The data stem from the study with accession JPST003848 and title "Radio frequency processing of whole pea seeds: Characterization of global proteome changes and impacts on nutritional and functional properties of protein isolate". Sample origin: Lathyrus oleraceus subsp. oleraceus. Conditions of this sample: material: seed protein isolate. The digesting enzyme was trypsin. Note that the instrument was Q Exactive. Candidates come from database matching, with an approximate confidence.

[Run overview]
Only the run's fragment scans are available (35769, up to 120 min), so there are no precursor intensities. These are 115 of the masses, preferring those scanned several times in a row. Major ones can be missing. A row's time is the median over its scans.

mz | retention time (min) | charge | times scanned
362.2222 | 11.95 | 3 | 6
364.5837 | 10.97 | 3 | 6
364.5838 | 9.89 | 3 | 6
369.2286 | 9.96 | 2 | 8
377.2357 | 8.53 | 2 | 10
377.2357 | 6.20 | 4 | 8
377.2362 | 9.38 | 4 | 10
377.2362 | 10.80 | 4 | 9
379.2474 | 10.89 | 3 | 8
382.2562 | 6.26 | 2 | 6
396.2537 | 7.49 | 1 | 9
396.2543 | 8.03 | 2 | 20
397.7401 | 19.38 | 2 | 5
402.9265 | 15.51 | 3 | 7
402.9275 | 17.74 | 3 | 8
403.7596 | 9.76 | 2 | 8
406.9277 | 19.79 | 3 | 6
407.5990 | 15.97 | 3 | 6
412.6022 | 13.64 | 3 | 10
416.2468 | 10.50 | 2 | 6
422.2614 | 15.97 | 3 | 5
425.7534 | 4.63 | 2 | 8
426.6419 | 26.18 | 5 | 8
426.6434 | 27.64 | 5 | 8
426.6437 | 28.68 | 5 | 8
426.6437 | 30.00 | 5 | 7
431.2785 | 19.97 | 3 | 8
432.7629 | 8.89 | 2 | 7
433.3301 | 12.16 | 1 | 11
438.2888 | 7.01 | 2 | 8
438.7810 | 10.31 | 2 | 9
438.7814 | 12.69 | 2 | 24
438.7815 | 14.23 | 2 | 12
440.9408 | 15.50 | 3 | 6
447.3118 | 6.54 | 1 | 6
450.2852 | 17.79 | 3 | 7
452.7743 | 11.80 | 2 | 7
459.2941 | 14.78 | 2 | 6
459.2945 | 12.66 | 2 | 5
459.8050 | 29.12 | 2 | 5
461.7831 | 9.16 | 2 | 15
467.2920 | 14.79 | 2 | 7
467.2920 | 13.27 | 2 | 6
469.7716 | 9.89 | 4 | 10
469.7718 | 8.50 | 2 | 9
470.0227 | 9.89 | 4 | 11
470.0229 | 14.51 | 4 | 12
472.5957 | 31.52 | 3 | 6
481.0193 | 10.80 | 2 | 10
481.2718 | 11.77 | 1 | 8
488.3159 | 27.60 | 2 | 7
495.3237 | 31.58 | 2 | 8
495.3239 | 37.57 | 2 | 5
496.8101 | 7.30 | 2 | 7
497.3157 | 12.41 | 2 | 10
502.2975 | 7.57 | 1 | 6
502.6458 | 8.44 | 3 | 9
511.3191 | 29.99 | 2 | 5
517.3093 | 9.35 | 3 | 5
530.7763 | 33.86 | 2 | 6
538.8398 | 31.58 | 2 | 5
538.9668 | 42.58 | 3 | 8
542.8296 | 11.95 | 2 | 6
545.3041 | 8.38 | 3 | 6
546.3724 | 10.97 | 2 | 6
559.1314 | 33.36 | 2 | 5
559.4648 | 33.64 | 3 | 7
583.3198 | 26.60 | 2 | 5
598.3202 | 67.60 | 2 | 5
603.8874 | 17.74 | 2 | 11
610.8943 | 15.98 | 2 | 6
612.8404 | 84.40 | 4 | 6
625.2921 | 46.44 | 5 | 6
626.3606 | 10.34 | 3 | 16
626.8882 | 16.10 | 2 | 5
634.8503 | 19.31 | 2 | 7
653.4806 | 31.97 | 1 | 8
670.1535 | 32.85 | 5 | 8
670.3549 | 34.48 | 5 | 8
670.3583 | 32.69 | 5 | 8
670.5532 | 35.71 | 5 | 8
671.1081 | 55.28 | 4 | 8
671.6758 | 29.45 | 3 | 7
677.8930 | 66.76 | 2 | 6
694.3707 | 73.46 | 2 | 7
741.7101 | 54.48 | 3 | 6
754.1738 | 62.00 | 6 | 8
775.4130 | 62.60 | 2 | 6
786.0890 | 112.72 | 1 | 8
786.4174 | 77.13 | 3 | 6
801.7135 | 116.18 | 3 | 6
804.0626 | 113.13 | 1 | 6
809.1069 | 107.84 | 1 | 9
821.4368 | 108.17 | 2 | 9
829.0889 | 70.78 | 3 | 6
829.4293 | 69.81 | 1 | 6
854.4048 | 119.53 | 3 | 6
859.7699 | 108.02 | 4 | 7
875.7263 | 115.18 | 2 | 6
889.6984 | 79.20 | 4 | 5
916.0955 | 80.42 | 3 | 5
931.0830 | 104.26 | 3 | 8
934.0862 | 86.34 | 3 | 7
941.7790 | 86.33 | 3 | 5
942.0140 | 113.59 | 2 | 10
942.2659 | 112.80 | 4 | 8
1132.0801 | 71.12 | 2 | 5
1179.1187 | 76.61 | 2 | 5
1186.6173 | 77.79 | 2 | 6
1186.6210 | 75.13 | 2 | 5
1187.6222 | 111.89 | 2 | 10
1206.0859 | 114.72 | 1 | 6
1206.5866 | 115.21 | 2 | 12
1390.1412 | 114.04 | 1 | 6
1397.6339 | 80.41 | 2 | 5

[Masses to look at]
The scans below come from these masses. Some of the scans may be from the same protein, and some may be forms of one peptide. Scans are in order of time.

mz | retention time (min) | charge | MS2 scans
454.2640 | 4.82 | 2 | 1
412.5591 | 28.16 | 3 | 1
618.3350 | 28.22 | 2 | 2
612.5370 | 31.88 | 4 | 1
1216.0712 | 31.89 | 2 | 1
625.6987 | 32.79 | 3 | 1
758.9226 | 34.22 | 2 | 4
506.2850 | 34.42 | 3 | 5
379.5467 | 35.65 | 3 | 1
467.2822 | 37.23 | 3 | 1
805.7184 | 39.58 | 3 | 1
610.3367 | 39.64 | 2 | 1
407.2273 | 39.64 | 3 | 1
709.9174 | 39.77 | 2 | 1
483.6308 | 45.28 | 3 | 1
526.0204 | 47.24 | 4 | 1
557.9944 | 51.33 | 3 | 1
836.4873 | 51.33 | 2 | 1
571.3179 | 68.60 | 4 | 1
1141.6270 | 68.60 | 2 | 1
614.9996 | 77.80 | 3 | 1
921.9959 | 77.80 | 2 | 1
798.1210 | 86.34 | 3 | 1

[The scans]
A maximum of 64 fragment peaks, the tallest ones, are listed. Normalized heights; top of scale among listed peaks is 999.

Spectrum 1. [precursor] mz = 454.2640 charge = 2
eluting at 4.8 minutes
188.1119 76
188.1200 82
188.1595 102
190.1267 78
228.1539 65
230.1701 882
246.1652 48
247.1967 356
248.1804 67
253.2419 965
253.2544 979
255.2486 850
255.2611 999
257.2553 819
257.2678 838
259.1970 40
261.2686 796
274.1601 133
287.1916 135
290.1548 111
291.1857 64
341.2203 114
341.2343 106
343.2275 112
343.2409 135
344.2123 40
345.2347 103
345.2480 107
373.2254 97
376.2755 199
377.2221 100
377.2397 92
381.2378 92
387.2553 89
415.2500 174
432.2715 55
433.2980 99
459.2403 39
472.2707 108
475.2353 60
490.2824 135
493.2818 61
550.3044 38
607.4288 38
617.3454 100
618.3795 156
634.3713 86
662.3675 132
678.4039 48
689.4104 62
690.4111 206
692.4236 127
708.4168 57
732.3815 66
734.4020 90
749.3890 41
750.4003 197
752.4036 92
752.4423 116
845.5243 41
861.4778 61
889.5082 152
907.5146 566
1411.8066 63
Assignments: nothing assigned
ID: unidentified

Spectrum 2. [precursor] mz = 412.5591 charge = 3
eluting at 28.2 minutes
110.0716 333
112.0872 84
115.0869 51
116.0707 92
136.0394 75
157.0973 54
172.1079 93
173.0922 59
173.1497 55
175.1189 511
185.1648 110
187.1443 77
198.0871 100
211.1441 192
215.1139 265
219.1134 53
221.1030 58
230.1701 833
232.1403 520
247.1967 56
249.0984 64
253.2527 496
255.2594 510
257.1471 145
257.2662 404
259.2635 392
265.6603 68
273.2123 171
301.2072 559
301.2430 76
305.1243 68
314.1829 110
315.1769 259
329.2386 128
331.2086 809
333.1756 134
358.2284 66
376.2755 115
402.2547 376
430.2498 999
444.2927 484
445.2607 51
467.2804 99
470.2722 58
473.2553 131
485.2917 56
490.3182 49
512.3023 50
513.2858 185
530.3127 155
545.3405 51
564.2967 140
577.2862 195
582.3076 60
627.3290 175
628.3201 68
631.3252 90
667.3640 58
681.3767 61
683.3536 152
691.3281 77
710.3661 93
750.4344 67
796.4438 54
Assignments:
175.1189,y1 +R
232.1403,y2 +G
331.2086,y3 +V
444.2927,y4 +L
545.3405,y5 +T
301.2072,b1 +(tmt)-A
430.2498,b2 +E
577.2862,b3 +M(ox)
691.3281,b4 +N
215.1139,y2-NH3
314.1829,y3-NH3
513.2858,b3-CH4SO
627.3290,b4-CH4SO
273.2123,a1
402.2547,a2
157.0973,internal VG
112.0872,R-NH3 immonium
230.1701,tag ion
ID: (tmt)-AEM(ox)NTLVGR (confidence 99%)

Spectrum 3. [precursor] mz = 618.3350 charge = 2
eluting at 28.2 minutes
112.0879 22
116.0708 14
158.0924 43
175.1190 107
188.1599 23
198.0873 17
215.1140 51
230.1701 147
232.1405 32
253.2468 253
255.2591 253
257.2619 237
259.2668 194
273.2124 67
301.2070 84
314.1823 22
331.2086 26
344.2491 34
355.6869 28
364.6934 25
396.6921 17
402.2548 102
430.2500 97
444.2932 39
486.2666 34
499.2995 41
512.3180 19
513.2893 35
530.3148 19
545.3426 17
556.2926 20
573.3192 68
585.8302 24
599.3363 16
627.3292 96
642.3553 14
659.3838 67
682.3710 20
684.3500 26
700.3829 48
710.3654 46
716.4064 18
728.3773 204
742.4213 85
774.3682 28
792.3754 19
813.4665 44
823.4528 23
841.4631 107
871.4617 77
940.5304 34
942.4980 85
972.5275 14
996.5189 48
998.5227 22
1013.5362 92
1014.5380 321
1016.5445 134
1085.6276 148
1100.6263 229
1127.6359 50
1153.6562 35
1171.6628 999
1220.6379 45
Same neutral mass as scan 2, at another charge and at about the same time. Shared peaks include that scan's b1, b2, y1, y2, y3, y4 and y5.
Assignments:
175.1190,y1 +R
232.1405,y2 +G
331.2086,y3 +V
444.2932,y4 +L
545.3426,y5 +T
659.3838,y6 +N
301.2070,b1 +(tmt)-A
430.2500,b2 +E
792.3754,b5 +M(ox)NT
158.0924,y1-NH3
215.1140,y2-NH3
314.1823,y3-NH3
642.3553,y6-NH3
742.4213,y7-CH4SO
871.4617,y8-CH4SO
513.2893,b3-CH4SO
627.3292,b4-CH4SO
728.3773,b5-CH4SO
774.3682,b5-H2O
841.4631,b6-CH4SO
940.5304,b7-CH4SO
273.2124,a1
402.2548,a2
112.0879,R-NH3 immonium
230.1701,tag ion
ID: (tmt)-AEM(ox)NTLVGR (confidence 99%)

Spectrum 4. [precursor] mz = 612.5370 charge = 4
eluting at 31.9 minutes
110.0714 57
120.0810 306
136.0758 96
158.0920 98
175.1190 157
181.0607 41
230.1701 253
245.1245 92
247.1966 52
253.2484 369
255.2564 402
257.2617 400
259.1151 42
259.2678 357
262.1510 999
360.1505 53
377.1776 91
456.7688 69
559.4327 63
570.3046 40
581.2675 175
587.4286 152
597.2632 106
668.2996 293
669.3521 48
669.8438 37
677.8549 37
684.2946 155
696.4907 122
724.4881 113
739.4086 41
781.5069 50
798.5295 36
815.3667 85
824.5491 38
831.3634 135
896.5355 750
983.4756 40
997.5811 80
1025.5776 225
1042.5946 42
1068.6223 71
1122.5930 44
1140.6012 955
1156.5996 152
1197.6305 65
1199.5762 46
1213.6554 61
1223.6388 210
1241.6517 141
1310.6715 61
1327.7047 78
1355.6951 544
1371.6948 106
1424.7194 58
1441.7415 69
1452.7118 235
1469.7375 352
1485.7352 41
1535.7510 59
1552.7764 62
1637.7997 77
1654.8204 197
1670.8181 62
Assignments: nothing assigned
ID: unknown

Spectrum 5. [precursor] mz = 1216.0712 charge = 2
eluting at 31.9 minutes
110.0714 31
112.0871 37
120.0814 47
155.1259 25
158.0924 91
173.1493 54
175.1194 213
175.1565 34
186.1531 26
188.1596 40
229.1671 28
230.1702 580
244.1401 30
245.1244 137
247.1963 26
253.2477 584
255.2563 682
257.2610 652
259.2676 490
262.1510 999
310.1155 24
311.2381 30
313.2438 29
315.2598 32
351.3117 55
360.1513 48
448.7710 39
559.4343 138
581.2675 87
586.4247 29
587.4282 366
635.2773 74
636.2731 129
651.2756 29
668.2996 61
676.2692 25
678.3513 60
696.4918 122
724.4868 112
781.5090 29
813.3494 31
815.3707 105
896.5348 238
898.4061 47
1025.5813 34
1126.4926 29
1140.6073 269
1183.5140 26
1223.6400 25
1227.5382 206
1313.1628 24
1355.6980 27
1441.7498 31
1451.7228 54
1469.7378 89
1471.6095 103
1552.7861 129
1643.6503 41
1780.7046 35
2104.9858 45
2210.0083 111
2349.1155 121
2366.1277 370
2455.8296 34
Assignments:
175.1194,y1 +R
262.1510,y2 +S
581.2675,y5 +GFD
668.2996,y6 +S
815.3707,y7 +F
587.4282,b1 +(tmt)-K(tmt)
724.4868,b2 +H
781.5090,b3 +G
896.5348,b4 +D
1025.5813,b5 +E
1140.6073,b6 +D
1355.6980,b8 +TN
678.3513,b8 2+
1469.7378,b9 +N
158.0924,y1-NH3
244.1401,y2-H2O
245.1244,y2-NH3
360.1513,y3-NH3
651.2756,y6-NH3
898.4061,y8-CH4SO
1126.4926,y10-CH4SO
1227.5382,y11-CH4SO
1471.6095,y13-CH4SO
1643.6503,y15-CH4SO
1780.7046,y16-CH4SO
1223.6400,b7-H2O
1451.7228,b9-H2O
559.4343,a1
696.4918,a2
1441.7498,a9
310.1155,internal HGD
110.0714,H immonium
112.0871,R-NH3 immonium
120.0814,F immonium
230.1702,tag ion
ID: (tmt)-K(tmt)HGDEDTNNM(ox)FSGFDSR (confidence 99%)

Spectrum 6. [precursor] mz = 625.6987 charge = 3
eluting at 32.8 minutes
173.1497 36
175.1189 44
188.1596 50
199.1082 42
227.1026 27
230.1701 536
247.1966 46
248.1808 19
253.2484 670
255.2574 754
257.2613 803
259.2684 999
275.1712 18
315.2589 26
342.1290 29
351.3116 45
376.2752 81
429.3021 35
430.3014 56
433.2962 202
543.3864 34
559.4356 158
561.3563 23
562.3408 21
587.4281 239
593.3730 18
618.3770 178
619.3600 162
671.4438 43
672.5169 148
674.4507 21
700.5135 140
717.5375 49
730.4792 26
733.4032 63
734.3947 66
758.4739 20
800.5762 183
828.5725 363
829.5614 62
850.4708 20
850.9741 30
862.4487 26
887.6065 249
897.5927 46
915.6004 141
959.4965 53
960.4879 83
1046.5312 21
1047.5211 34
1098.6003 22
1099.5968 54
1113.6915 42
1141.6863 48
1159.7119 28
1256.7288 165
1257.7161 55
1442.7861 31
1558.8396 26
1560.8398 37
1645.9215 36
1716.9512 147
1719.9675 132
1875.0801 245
Assignments:
376.2752,y1 +K(tmt)
433.2962,y2 +G
561.3563,y3 +Q
618.3770,y4 +G
733.4032,y5 +D
862.4487,y6 +E
959.4965,y7 +P
1046.5312,y8 +S
587.4281,b1 +(tmt)-K(tmt)
700.5135,b2 +L
828.5725,b3 +Q
915.6004,b4 +S
1141.6863,b6 +PE
1256.7288,b7 +D
897.5927,b4-H2O
562.3408,b6-H2O 2+
559.4356,a1
672.5169,a2
800.5762,a3
887.6065,a4
619.3600,p-H2O 3+
342.1290,internal PED
230.1701,tag ion
ID: (tmt)-K(tmt)LQSPEDGQGK(tmt) at M+1 (confidence 60%); (tmt)-K(tmt)LQSPEDGQ(deam)GK(tmt) (confidence 20%); none of these (confidence 20%)
A deamidated peptide is hard to tell from a heavier isotope of the unmodified one.

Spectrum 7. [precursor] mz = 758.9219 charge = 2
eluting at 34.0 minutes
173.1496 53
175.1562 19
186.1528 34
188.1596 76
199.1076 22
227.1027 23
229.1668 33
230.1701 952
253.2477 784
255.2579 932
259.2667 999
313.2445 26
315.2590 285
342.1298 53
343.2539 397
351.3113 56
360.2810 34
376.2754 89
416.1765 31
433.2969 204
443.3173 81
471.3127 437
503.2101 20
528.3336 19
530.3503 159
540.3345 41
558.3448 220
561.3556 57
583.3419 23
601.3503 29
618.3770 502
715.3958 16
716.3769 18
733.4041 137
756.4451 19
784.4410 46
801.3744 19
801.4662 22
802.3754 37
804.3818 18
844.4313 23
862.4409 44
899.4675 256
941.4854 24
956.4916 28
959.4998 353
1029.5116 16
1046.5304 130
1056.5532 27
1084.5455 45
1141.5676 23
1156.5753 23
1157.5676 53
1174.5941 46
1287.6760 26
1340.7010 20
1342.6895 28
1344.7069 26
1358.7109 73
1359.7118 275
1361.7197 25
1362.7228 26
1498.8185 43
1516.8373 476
Assignments:
376.2754,y1 +K(tmt)
433.2969,y2 +G
561.3556,y3 +Q
618.3770,y4 +G
733.4041,y5 +D
862.4409,y6 +E
959.4998,y7 +P
1046.5304,y8 +S
1174.5941,y9 +Q
343.2539,b1 +(tmt)-L
471.3127,b2 +Q
558.3448,b3 +S
784.4410,b5 +PE
899.4675,b6 +D
956.4916,b7 +G
1084.5455,b8 +Q
1141.5676,b9 +G
601.3503,y4-NH3
715.3958,y5-H2O
716.3769,y5-NH3
844.4313,y6-H2O
941.4854,y7-H2O
1029.5116,y8-NH3
1156.5753,y9-H2O
1157.5676,y9-NH3
540.3345,b3-H2O
315.2590,a1
443.3173,a2
530.3503,a3
756.4451,a5
1056.5532,a8
1516.8373,p
199.1076,internal PE-CO
227.1027,internal PE
342.1298,internal PED
230.1701,tag ion
ID: (tmt)-LQSPEDGQGK(tmt) (confidence 99%)

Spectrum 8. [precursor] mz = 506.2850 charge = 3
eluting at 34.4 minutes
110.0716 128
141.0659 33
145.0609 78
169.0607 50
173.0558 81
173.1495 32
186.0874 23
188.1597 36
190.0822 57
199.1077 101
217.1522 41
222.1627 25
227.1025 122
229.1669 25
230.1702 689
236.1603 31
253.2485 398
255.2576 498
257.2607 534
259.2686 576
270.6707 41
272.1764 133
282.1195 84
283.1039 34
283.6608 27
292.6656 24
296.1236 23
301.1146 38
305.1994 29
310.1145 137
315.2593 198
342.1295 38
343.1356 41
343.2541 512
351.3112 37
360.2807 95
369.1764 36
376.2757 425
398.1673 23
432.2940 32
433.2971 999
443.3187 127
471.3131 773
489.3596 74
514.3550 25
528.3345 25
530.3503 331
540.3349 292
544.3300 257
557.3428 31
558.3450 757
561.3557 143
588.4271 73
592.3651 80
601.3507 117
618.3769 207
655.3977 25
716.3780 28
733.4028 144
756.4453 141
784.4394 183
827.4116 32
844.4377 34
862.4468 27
The same neutral mass as scan 7, at another charge and at about the same time. Recurring here: that scan's b3, b5, y1, y2, y3, y4, y5 and y6.
Assignments:
376.2757,y1 +K(tmt)
433.2971,y2 +G
217.1522,y2 2+
561.3557,y3 +Q
618.3769,y4 +G
733.4028,y5 +D
862.4468,y6 +E
343.2541,b1 +(tmt)-L
471.3131,b2 +Q
558.3450,b3 +S
655.3977,b4 +P
784.4394,b5 +E
544.3300,y3-NH3
601.3507,y4-NH3
716.3780,y5-NH3
844.4377,y6-H2O
540.3349,b3-H2O
315.2593,a1
443.3187,a2
530.3503,a3
756.4453,a5
145.0609,internal DG-CO
173.0558,internal DG
186.0874,internal GQ
199.1077,internal PE-CO
227.1025,internal PE
301.1146,internal DGQ
342.1295,internal PED
230.1702,tag ion
ID: (tmt)-LQSPEDGQGK(tmt) (confidence 99%)

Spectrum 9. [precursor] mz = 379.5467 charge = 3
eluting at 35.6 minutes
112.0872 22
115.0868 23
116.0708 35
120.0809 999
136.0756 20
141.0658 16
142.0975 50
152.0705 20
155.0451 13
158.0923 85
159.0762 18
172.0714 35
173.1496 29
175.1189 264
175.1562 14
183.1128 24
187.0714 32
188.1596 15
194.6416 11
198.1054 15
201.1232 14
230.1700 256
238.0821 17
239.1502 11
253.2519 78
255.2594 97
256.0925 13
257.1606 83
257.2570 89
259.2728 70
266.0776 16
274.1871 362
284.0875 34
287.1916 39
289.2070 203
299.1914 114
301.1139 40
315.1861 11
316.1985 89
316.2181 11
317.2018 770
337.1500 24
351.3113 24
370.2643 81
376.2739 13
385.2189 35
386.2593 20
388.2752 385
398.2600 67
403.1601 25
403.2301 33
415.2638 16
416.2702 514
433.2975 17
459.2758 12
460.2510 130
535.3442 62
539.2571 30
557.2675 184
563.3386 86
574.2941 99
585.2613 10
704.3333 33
Assignments:
175.1189,y1 +R
274.1871,y2 +V
403.2301,y3 +E
460.2510,y4 +G
574.2941,y5 +N
317.2018,b1 +(tmt)-S
416.2702,b2 +V
563.3386,b3 +F
158.0923,y1-NH3
257.1606,y2-NH3
385.2189,y3-H2O
557.2675,y5-NH3
704.3333,y6-NH3
398.2600,b2-H2O
289.2070,a1
388.2752,a2
535.3442,a3
159.0762,internal GE-CO
172.0714,internal NG
187.0714,internal GE
301.1139,internal NGE
112.0872,R-NH3 immonium
120.0809,F immonium
230.1700,tag ion
ID: (tmt)-SVFNGEVR (confidence 99%)

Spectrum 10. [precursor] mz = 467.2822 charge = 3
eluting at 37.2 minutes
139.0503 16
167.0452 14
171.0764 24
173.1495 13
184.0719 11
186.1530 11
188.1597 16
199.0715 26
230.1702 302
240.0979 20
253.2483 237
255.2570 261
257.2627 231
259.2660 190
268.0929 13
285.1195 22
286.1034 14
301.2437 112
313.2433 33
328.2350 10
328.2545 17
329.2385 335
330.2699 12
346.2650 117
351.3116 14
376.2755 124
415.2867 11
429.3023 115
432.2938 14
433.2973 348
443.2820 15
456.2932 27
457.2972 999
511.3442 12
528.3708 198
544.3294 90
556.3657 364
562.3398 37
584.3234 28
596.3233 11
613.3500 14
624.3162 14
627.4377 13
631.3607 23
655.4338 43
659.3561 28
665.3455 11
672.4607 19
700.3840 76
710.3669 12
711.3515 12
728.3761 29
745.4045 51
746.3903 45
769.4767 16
Assignments:
376.2755,y1 +K(tmt)
433.2973,y2 +G
562.3398,y3 +E
631.3607,y4 +S(-h2o)
745.4045,y5 +N
329.2385,b1 +(tmt)-V
457.2972,b2 +Q
556.3657,b3 +V
655.4338,b4 +V
769.4767,b5 +N
415.2867,y2-H2O
544.3294,y3-H2O
613.3500,y4-H2O
728.3761,y5-NH3
301.2437,a1
429.3023,a2
528.3708,a3
627.4377,a4
171.0764,internal S(-h2o)E-CO
184.0719,internal NS(-h2o)
199.0715,internal S(-h2o)E
230.1702,tag ion
ID: (tmt)-VQVVNS(-h2o)EGK(tmt) (confidence 85%); none of these (confidence 15%)

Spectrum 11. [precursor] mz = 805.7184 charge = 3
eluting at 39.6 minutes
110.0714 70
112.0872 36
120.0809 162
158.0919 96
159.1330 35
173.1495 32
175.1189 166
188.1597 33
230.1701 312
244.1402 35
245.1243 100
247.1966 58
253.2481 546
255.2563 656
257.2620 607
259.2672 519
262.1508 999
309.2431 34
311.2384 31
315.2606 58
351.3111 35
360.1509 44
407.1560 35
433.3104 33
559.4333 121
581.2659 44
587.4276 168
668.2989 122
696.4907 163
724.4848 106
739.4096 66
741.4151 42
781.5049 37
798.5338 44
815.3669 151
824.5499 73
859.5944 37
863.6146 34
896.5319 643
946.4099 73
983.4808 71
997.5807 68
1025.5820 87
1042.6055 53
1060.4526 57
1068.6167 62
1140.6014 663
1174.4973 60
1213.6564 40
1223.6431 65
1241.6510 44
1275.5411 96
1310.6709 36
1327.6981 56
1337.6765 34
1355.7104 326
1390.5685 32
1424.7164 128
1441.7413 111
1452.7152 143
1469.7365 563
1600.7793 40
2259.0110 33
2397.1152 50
Against scan 5, this peptide measures about 15.99 Da lighter. Shared peaks include scan 5's b5, b6, b9, y1, y2, y5, y6 and y7.
Assignments:
175.1189,y1 +R
262.1508,y2 +S
581.2659,y5 +GFD
668.2989,y6 +S
815.3669,y7 +F
946.4099,y8 +M
1060.4526,y9 +N
1174.4973,y10 +N
1275.5411,y11 +T
1390.5685,y12 +D
587.4276,b1 +(tmt)-K(tmt)
724.4848,b2 +H
781.5049,b3 +G
896.5319,b4 +D
1025.5820,b5 +E
1140.6014,b6 +D
1241.6510,b7 +T
1469.7365,b9 +NN
1600.7793,b10 +M
158.0919,y1-NH3
244.1402,y2-H2O
245.1243,y2-NH3
360.1509,y3-NH3
1223.6431,b7-H2O
1337.6765,b8-H2O
1452.7152,b9-NH3
559.4333,a1
696.4907,a2
997.5807,a5
1213.6564,a7
1441.7413,a9
407.1560,internal SGFD
110.0714,H immonium
112.0872,R-NH3 immonium
120.0809,F immonium
230.1701,tag ion
ID: (tmt)-K(tmt)HGDEDTNNMFSGFDSR (confidence 99%)

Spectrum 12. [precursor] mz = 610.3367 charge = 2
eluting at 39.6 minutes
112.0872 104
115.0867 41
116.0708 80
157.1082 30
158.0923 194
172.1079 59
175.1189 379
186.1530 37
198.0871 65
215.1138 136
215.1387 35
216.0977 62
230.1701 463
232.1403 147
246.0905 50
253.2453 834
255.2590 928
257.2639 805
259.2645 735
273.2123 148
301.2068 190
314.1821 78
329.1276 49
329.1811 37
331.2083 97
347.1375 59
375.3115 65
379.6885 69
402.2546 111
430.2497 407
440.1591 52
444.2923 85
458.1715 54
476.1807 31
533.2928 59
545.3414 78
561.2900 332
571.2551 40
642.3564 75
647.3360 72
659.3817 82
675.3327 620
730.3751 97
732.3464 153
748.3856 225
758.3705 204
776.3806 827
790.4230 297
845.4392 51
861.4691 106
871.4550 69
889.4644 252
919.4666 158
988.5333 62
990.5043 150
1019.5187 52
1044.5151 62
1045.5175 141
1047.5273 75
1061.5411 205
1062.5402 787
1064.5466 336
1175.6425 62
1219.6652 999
Compared with scan 3, this peptide measures about 16.00 Da lighter. Shared peaks include scan 3's b1, b2, y1, y2, y3, y4, y5 and y6. Shifted by that mass: that scan's b5 to 776.3806.
Assignments:
175.1189,y1 +R
232.1403,y2 +G
331.2083,y3 +V
444.2923,y4 +L
545.3414,y5 +T
659.3817,y6 +N
790.4230,y7 +M
919.4666,y8 +E
301.2068,b1 +(tmt)-A
430.2497,b2 +E
561.2900,b3 +M
675.3327,b4 +N
776.3806,b5 +T
889.4644,b6 +L
988.5333,b7 +V
157.1082,y1-H2O
158.0923,y1-NH3
215.1138,y2-NH3
314.1821,y3-NH3
642.3564,y6-NH3
758.3705,b5-H2O
871.4550,b6-H2O
273.2123,a1
402.2546,a2
533.2928,a3
647.3360,a4
748.3856,a5
861.4691,a6
1219.6652,p
329.1276,internal MNT-H2O
329.1811,internal NTL
347.1375,internal MNT
476.1807,internal EMNT
112.0872,R-NH3 immonium
230.1701,tag ion
ID: (tmt)-AEMNTLVGR (confidence 99%)

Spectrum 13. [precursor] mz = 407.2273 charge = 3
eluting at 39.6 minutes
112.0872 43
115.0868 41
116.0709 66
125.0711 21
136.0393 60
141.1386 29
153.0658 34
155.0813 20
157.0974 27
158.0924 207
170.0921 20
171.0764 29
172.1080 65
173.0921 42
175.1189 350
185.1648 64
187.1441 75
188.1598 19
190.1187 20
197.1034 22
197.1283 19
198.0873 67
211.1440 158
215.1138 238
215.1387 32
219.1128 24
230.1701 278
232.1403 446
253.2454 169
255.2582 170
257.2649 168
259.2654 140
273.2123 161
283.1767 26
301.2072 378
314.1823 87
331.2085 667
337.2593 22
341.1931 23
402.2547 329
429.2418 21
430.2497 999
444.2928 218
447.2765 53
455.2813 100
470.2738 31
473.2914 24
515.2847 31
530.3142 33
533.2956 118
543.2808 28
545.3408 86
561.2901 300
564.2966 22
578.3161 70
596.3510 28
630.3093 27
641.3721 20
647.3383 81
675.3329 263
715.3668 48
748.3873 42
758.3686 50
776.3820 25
The same neutral mass as scan 12, in a different charge state and at about the same time. Shared peaks include scan 12's b3, b4, b5, y1, y2, y3, y4 and y5.
Assignments:
175.1189,y1 +R
232.1403,y2 +G
331.2085,y3 +V
444.2928,y4 +L
545.3408,y5 +T
301.2072,b1 +(tmt)-A
430.2497,b2 +E
561.2901,b3 +M
675.3329,b4 +N
776.3820,b5 +T
158.0924,y1-NH3
215.1138,y2-NH3
314.1823,y3-NH3
641.3721,y6-H2O
543.2808,b3-H2O
758.3686,b5-H2O
273.2123,a1
402.2547,a2
533.2956,a3
647.3383,a4
748.3873,a5
157.0974,internal VG
187.1441,internal TL-CO
197.1283,internal TL-H2O
215.1387,internal TL
112.0872,R-NH3 immonium
230.1701,tag ion
ID: (tmt)-AEMNTLVGR (confidence 99%)

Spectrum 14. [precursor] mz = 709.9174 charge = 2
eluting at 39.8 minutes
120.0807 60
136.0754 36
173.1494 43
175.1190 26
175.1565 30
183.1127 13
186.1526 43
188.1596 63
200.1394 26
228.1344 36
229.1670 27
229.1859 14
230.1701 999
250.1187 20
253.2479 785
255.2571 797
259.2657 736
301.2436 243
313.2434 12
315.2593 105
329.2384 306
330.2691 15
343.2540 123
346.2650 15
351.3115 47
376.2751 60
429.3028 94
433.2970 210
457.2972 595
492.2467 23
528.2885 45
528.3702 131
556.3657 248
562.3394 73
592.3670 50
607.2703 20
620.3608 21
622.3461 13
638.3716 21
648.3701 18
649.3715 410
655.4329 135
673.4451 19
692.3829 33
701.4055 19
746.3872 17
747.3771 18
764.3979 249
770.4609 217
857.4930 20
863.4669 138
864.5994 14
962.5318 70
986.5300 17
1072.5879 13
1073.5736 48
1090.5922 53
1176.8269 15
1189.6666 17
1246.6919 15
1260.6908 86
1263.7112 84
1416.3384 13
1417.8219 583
Relative to scan 10, this peptide measures about 19.00 Da heavier. The peaks in common include scan 10's b1, b2, b3, b4, y1, y2 and y3. Shifted by that mass: scan 10's y5 to 764.3979.
Assignments:
376.2751,y1 +K(tmt)
433.2970,y2 +G
562.3394,y3 +E
649.3715,y4 +S
764.3979,y5 +N(deam)
863.4669,y6 +V
962.5318,y7 +V
1090.5922,y8 +Q
329.2384,b1 +(tmt)-V
457.2972,b2 +Q
556.3657,b3 +V
655.4329,b4 +V
770.4609,b5 +N(deam)
857.4930,b6 +S
986.5300,b7 +E
746.3872,y5-H2O
747.3771,y5-NH3
1072.5879,y8-H2O
1073.5736,y8-NH3
301.2436,a1
429.3028,a2
528.3702,a3
701.4055,p-NH3 2+
230.1701,tag ion
ID: (tmt)-VQVVN(deam)SEGK(tmt) (confidence 99%)

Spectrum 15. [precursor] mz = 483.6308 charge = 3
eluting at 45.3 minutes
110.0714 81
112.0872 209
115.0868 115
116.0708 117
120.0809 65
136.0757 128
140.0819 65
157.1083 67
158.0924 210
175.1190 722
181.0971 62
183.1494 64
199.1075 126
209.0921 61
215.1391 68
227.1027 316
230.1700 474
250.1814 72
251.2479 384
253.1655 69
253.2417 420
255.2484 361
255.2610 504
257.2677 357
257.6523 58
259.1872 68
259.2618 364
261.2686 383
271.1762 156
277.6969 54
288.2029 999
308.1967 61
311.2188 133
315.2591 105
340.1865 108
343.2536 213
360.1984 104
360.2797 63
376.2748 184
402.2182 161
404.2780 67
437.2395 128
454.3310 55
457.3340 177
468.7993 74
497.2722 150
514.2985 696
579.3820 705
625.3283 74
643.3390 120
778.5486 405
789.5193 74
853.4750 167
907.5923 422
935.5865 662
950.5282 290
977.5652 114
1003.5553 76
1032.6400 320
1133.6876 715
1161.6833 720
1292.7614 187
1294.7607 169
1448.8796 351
Assignments:
175.1190,y1 +R
288.2029,y2 +I
514.2985,y4 +PE
257.6523,y4 2+
643.3390,y5 +E
853.4750,y7 +PL
950.5282,y8 +P
343.2536,b1 +(tmt)-I
250.1814,b2 2+ +R
935.5865,b6
1032.6400,b7 +P
1161.6833,b8 +E
157.1083,y1-H2O
158.0924,y1-NH3
271.1762,y2-NH3
497.2722,y4-NH3
625.3283,y5-H2O
579.3820,b3-NH3
789.5193,b5-NH3
315.2591,a1
907.5923,a6
1133.6876,a8
1448.8796,p
199.1075,internal EP-CO
209.0921,internal EP-H2O
227.1027,internal EP
308.1967,internal PPL
340.1865,internal PLE
437.2395,internal PPLE
112.0872,R-NH3 immonium
230.1700,tag ion
ID: (tmt)-IRPPLEPEIR (confidence 99%)

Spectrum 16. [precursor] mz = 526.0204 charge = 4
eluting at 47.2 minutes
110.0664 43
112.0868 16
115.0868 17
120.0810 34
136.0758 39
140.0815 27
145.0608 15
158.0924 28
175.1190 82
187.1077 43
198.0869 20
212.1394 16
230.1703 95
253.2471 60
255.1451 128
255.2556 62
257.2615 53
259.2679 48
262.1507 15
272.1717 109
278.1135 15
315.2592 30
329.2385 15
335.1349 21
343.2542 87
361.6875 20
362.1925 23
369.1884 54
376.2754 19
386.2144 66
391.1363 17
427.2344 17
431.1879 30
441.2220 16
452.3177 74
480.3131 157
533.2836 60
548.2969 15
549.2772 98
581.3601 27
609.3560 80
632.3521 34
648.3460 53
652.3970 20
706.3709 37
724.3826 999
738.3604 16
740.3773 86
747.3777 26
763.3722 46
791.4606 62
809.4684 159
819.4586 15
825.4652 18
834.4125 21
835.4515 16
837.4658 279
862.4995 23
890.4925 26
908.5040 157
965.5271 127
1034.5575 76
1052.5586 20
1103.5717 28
Assignments: nothing assigned
ID: unknown

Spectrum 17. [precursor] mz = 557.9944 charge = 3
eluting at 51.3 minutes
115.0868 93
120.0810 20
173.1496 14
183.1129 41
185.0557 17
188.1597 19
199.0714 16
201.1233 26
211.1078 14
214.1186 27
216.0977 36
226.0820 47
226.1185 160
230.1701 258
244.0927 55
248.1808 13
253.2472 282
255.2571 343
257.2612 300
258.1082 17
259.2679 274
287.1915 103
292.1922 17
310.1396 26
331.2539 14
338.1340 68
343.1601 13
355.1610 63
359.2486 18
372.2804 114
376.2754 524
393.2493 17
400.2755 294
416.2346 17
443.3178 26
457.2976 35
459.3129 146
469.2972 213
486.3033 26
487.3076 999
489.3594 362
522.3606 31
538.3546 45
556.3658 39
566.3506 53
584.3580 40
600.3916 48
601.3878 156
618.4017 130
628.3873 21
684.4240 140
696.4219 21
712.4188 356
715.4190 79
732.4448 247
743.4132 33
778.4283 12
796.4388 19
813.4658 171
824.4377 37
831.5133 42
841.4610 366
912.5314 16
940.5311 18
Assignments:
376.2754,y1 +K(tmt)
489.3594,y2 +L
618.4017,y3 +E
732.4448,y4 +N
831.5133,y5 +V
287.1915,b1 +(tmt)-G
400.2755,b2 +L
487.3076,b3 +S
584.3580,b4 +P
712.4188,b5 +Q
841.4610,b6 +E
940.5311,b7 +V
359.2486,y1-NH3
600.3916,y3-H2O
715.4190,y4-NH3
469.2972,b3-H2O
566.3506,b4-H2O
824.4377,b6-NH3
372.2804,a2
459.3129,a3
556.3658,a4
684.4240,a5
813.4658,a6
912.5314,a7
183.1129,internal LS-H2O
201.1233,internal LS
214.1186,internal VN
216.0977,internal NE-CO
226.0820,internal NE-H2O
226.1185,internal PQ
244.0927,internal NE
258.1082,internal QE
343.1601,internal EVN
355.1610,internal PQE
230.1701,tag ion
ID: (tmt)-GLSPQEVNELK(tmt) (confidence 99%)

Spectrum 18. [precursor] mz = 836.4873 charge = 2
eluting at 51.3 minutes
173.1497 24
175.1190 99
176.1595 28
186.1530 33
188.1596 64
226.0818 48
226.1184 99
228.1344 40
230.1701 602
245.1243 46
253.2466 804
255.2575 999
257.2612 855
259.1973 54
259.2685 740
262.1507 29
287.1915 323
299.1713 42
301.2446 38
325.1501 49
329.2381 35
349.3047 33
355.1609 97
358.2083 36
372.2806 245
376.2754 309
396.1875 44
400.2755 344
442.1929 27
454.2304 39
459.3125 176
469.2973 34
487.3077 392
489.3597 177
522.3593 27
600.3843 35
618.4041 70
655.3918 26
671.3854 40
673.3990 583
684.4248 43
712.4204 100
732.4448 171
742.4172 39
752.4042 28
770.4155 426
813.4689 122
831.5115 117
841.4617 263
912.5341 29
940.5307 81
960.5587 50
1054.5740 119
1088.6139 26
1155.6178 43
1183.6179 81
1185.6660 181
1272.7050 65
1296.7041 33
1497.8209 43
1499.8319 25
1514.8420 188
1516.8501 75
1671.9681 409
The same neutral mass as scan 17, in a different charge state and at about the same time. Recurring here: that scan's b5, b6, b7, y1, y2, y3, y4 and y5.
Assignments:
376.2754,y1 +K(tmt)
489.3597,y2 +L
618.4041,y3 +E
732.4448,y4 +N
831.5115,y5 +V
960.5587,y6 +E
1088.6139,y7 +Q
1185.6660,y8 +P
1272.7050,y9 +S
287.1915,b1 +(tmt)-G
400.2755,b2 +L
487.3077,b3 +S
712.4204,b5 +PQ
841.4617,b6 +E
940.5307,b7 +V
1054.5740,b8 +N
1183.6179,b9 +E
1296.7041,b10 +L
469.2973,b3-H2O
259.1973,a1
372.2806,a2
459.3125,a3
684.4248,a5
813.4689,a6
912.5341,a7
1155.6178,a9
1671.9681,p
355.1609,internal PQE
442.1929,internal SPQE
454.2304,internal PQEV
230.1701,tag ion
ID: (tmt)-GLSPQEVNELK(tmt) (confidence 99%)

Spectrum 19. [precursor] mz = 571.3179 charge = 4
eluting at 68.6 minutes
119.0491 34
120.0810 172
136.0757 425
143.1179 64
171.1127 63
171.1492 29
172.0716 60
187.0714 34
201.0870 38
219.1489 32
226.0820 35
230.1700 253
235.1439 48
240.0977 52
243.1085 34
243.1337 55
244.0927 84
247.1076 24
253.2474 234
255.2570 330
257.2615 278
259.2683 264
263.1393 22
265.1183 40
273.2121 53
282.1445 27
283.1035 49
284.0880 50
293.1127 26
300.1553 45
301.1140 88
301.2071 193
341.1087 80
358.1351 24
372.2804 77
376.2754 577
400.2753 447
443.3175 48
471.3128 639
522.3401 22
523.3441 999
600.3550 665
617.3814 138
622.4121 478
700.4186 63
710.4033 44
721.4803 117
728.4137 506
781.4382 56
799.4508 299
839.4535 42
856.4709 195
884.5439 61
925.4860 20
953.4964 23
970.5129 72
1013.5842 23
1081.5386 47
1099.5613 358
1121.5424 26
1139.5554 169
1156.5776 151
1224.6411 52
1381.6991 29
Assignments:
376.2754,y1 +K(tmt)
523.3441,y2 +F
622.4121,y3 +V
721.4803,y4 +V
884.5439,y5 +Y
1013.5842,y6 +E
301.2071,b1 +(tmt)-A
400.2753,b2 +V
471.3128,b3 +A
600.3550,b4 +E
728.4137,b5 +Q
799.4508,b6 +A
856.4709,b7 +G
970.5129,b8 +N
1099.5613,b9 +E
1156.5776,b10 +G
710.4033,b5-H2O
781.4382,b6-H2O
839.4535,b7-NH3
953.4964,b8-NH3
1081.5386,b9-H2O
1139.5554,b10-NH3
273.2121,a1
372.2804,a2
443.3175,a3
700.4186,a5
143.1179,internal VA-CO
171.1127,internal VA
172.0716,internal GN
187.0714,internal EG
201.0870,internal AE
226.0820,internal NE-H2O
235.1439,internal YV-CO
243.1085,internal AGN
243.1337,internal LE
244.0927,internal NE
263.1393,internal YV
265.1183,internal EY-CO
282.1445,internal VAE-H2O
283.1035,internal GNE-H2O
293.1127,internal EY
300.1553,internal VAE
301.1140,internal GNE
358.1351,internal GNEG
120.0810,F immonium
136.0757,Y immonium
230.1700,tag ion
ID: (tmt)-AVAEQAGNEGLEYVVFK(tmt) (confidence 99%)

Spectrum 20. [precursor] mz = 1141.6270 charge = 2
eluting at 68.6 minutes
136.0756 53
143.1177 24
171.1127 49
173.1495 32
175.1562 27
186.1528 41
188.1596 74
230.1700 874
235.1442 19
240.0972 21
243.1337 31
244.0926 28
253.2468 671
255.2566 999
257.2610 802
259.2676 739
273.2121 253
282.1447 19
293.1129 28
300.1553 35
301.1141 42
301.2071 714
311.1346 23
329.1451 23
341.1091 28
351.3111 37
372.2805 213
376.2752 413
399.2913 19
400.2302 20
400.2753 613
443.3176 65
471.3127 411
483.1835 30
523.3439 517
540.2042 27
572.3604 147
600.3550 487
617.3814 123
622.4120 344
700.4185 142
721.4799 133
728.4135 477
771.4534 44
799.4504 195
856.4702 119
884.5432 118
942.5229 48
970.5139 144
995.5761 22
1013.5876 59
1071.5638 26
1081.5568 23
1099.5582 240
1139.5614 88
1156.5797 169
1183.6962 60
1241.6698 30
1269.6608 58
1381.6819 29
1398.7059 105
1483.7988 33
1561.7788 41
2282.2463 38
The same neutral mass as scan 19, in a different charge state and at about the same time. Shared peaks include scan 19's b9, b10, y1, y2, y3, y4, y5 and y6.
Assignments:
376.2752,y1 +K(tmt)
523.3439,y2 +F
622.4120,y3 +V
721.4799,y4 +V
884.5432,y5 +Y
1013.5876,y6 +E
1183.6962,y8 +GL
1483.7988,y11 +GNE
301.2071,b1 +(tmt)-A
400.2753,b2 +V
471.3127,b3 +A
600.3550,b4 +E
728.4135,b5 +Q
799.4504,b6 +A
856.4702,b7 +G
970.5139,b8 +N
1099.5582,b9 +E
1156.5797,b10 +G
1269.6608,b11 +L
1398.7059,b12 +E
1561.7788,b13 +Y
995.5761,y6-H2O
1081.5568,b9-H2O
1139.5614,b10-NH3
1381.6819,b12-NH3
273.2121,a1
372.2805,a2
443.3176,a3
572.3604,a4
700.4185,a5
771.4534,a6
942.5229,a8
1071.5638,a9
1241.6698,a11
2282.2463,p
143.1177,internal VA-CO
171.1127,internal VA
243.1337,internal LE
244.0926,internal NE
282.1447,internal VAE-H2O
293.1129,internal EY
300.1553,internal VAE
301.1141,internal GNE
311.1346,internal AEQ-H2O
329.1451,internal AEQ
136.0756,Y immonium
230.1700,tag ion
ID: (tmt)-AVAEQAGNEGLEYVVFK(tmt) (confidence 99%)

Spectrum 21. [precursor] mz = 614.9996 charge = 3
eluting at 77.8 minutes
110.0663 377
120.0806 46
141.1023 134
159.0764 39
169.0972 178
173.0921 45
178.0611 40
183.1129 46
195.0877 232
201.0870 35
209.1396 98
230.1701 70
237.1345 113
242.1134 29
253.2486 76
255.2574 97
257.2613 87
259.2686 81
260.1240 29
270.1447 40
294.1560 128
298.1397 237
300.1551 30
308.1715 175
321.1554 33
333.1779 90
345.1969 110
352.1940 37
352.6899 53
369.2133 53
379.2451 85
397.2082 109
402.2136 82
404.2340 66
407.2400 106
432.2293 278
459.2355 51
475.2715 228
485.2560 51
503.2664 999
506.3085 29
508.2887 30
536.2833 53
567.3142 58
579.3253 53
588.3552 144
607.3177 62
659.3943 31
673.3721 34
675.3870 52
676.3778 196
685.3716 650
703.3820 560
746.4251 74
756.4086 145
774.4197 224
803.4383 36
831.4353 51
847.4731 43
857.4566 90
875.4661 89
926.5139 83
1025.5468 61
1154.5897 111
Assignments:
402.2136,y3 +HVF
459.2355,y4 +G
345.1969,b1 +(tmt)-D
432.2293,b2 +S
503.2664,b3 +A
703.3820,b5 +IS
774.4197,b6 +A
875.4661,b7 +T
485.2560,b3-H2O
685.3716,b5-H2O
756.4086,b6-H2O
857.4566,b7-H2O
1025.5468,b9-H2O
1154.5897,b10-H2O
404.2340,a2
475.2715,a3
675.3870,a5
746.4251,a6
847.4731,a7
141.1023,internal PA-CO
159.0764,internal SA
169.0972,internal PA
173.0921,internal AT
195.0877,internal GH
201.0870,internal AE
209.1396,internal HV-CO
237.1345,internal HV
242.1134,internal SAT-H2O
260.1240,internal SAT
270.1447,internal ATP
294.1560,internal GHV
298.1397,internal PAE
300.1551,internal AEV
308.1715,internal LGH
397.2082,internal PAEV
407.2400,internal VLGH
567.3142,internal PAEVLG
120.0806,F immonium
230.1701,tag ion
ID: (tmt)-DSAISATPAEVLGHVF (confidence 99%)

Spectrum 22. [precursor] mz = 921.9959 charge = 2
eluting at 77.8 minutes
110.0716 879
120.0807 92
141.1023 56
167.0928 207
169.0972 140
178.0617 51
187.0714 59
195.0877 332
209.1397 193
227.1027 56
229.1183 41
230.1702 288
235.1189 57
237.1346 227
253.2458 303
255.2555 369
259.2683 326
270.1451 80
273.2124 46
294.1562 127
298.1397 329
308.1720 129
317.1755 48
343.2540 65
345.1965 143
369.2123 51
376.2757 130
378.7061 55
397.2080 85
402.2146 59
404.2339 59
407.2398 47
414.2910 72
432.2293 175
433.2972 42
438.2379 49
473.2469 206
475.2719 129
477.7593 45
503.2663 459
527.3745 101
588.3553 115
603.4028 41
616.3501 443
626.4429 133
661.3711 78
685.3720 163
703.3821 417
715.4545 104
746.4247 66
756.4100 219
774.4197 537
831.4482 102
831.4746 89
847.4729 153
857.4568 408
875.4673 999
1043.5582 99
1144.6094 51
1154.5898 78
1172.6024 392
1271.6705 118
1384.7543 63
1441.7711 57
The same neutral mass as scan 21, at another charge and at about the same time. The peaks in common include that scan's b1, b2, b3, b5, b6, b7 and y3.
Assignments:
402.2146,y3 +HVF
345.1965,b1 +(tmt)-D
432.2293,b2 +S
503.2663,b3 +A
616.3501,b4 +I
703.3821,b5 +S
774.4197,b6 +A
875.4673,b7 +T
1043.5582,b9 +PA
1172.6024,b10 +E
1271.6705,b11 +V
1384.7543,b12 +L
1441.7711,b13 +G
685.3720,b5-H2O
756.4100,b6-H2O
857.4568,b7-H2O
1154.5898,b10-H2O
404.2339,a2
475.2719,a3
588.3553,a4
746.4247,a6
847.4729,a7
1144.6094,a10
141.1023,internal PA-CO
167.0928,internal GH-CO
169.0972,internal PA
195.0877,internal GH
209.1397,internal HV-CO
229.1183,internal EV
237.1346,internal HV
270.1451,internal ATP
294.1562,internal GHV
298.1397,internal PAE
308.1720,internal LGH
397.2080,internal PAEV
407.2398,internal VLGH
110.0716,H immonium
120.0807,F immonium
230.1702,tag ion
ID: (tmt)-DSAISATPAEVLGHVF (confidence 99%)

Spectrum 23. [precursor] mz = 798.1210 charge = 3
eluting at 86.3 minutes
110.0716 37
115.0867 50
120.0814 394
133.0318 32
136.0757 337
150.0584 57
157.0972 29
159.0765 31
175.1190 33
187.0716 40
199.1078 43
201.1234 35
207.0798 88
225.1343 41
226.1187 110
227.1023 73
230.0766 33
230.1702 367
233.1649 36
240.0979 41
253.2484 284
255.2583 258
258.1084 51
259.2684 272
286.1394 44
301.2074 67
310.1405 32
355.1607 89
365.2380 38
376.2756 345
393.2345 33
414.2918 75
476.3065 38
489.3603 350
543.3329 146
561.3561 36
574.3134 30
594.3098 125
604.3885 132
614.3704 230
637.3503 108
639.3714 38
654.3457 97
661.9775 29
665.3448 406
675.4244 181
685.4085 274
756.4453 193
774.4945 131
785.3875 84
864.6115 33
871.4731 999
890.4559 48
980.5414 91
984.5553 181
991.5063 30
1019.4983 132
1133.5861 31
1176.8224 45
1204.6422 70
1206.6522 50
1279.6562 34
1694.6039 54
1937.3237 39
Assignments:
376.2756,y1 +K(tmt)
489.3603,y2 +I
604.3885,y3 +D
675.4244,y4 +A
774.4945,y5 +V
301.2074,b1 +(tmt)-A
414.2918,b2 +I
543.3329,b3 +E
614.3704,b4 +A
685.4085,b5 +A
756.4453,b6 +A
871.4731,b7 +D
984.5553,b8 +I
1204.6422,b10 +YG
157.0972,internal GV
159.0765,internal AD-CO
187.0716,internal AD
201.1234,internal SI
258.1084,internal AAD
286.1394,internal VAD
136.0757,Y immonium
230.1702,tag ion
ID: (tmt)-AIEAAADIYGVDSIVADIK(tmt) (confidence 99%)

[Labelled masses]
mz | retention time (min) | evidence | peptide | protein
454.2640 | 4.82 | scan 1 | unlabelled | -
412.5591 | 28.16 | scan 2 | (tmt)-AEM(ox)NTLVGR | Cupin type-1 domain-containing protein (A0A9D4XTC5)
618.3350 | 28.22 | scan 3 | (tmt)-AEM(ox)NTLVGR | Cupin type-1 domain-containing protein (A0A9D4XTC5)
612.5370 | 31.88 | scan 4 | unlabelled | -
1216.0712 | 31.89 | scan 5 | (tmt)-K(tmt)HGDEDTNNM(ox)FSGFDSR | Cupin type-1 domain-containing protein (A0A9D4XTC5)
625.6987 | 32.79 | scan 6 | (tmt)-K(tmt)LQSPEDGQGK(tmt) at M+1 (uncertain) | Cupin type-1 domain-containing protein (A0A9D4XTC5)
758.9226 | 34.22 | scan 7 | (tmt)-LQSPEDGQGK(tmt) | Cupin type-1 domain-containing protein (A0A9D4XTC5)
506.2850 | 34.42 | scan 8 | (tmt)-LQSPEDGQGK(tmt) | Cupin type-1 domain-containing protein (A0A9D4XTC5)
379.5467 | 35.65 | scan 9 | (tmt)-SVFNGEVR | Cupin type-1 domain-containing protein (A0A9D4XTC5)
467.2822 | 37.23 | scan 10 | (tmt)-VQVVNS(-h2o)EGK(tmt) | Cupin type-1 domain-containing protein (A0A9D4XTC5)
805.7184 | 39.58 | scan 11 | (tmt)-K(tmt)HGDEDTNNMFSGFDSR | Cupin type-1 domain-containing protein (A0A9D4XTC5)
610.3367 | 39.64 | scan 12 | (tmt)-AEMNTLVGR | Cupin type-1 domain-containing protein (A0A9D4XTC5)
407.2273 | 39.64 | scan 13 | (tmt)-AEMNTLVGR | Cupin type-1 domain-containing protein (A0A9D4XTC5)
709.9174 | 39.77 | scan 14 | (tmt)-VQVVN(deam)SEGK(tmt) | Cupin type-1 domain-containing protein (A0A9D4XTC5)
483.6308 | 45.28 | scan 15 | (tmt)-IRPPLEPEIR | Cupin type-1 domain-containing protein (A0A9D4XTC5)
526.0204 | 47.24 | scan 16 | unlabelled | -
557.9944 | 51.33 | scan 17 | (tmt)-GLSPQEVNELK(tmt) | Cupin type-1 domain-containing protein (A0A9D4XTC5)
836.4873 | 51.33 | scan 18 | (tmt)-GLSPQEVNELK(tmt) | Cupin type-1 domain-containing protein (A0A9D4XTC5)
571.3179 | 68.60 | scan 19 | (tmt)-AVAEQAGNEGLEYVVFK(tmt) | Cupin type-1 domain-containing protein (A0A9D4XTC5)
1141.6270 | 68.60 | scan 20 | (tmt)-AVAEQAGNEGLEYVVFK(tmt) | Cupin type-1 domain-containing protein (A0A9D4XTC5)
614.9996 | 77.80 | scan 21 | (tmt)-DSAISATPAEVLGHVF | Cupin type-1 domain-containing protein (A0A9D4XTC5)
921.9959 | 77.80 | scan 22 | (tmt)-DSAISATPAEVLGHVF | Cupin type-1 domain-containing protein (A0A9D4XTC5)
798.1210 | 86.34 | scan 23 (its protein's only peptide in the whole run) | (tmt)-AIEAAADIYGVDSIVADIK(tmt) | HMA domain-containing protein (A0A9D4ZXX1) (rests on one peptide)

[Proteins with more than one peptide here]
- Scans 2, 3, 5, 6, 7, 8, 9, 10, 11, 12, 13, 14, 15, 17, 18, 19, 20, 21 and 22: 10 peptides of Cupin type-1 domain-containing protein (KIW84_032049, A0A9D4XTC5). These scans cover residues 205-221, 236-246, 259-268, 459-475, 487-503 and 508-543 of its 566 residues.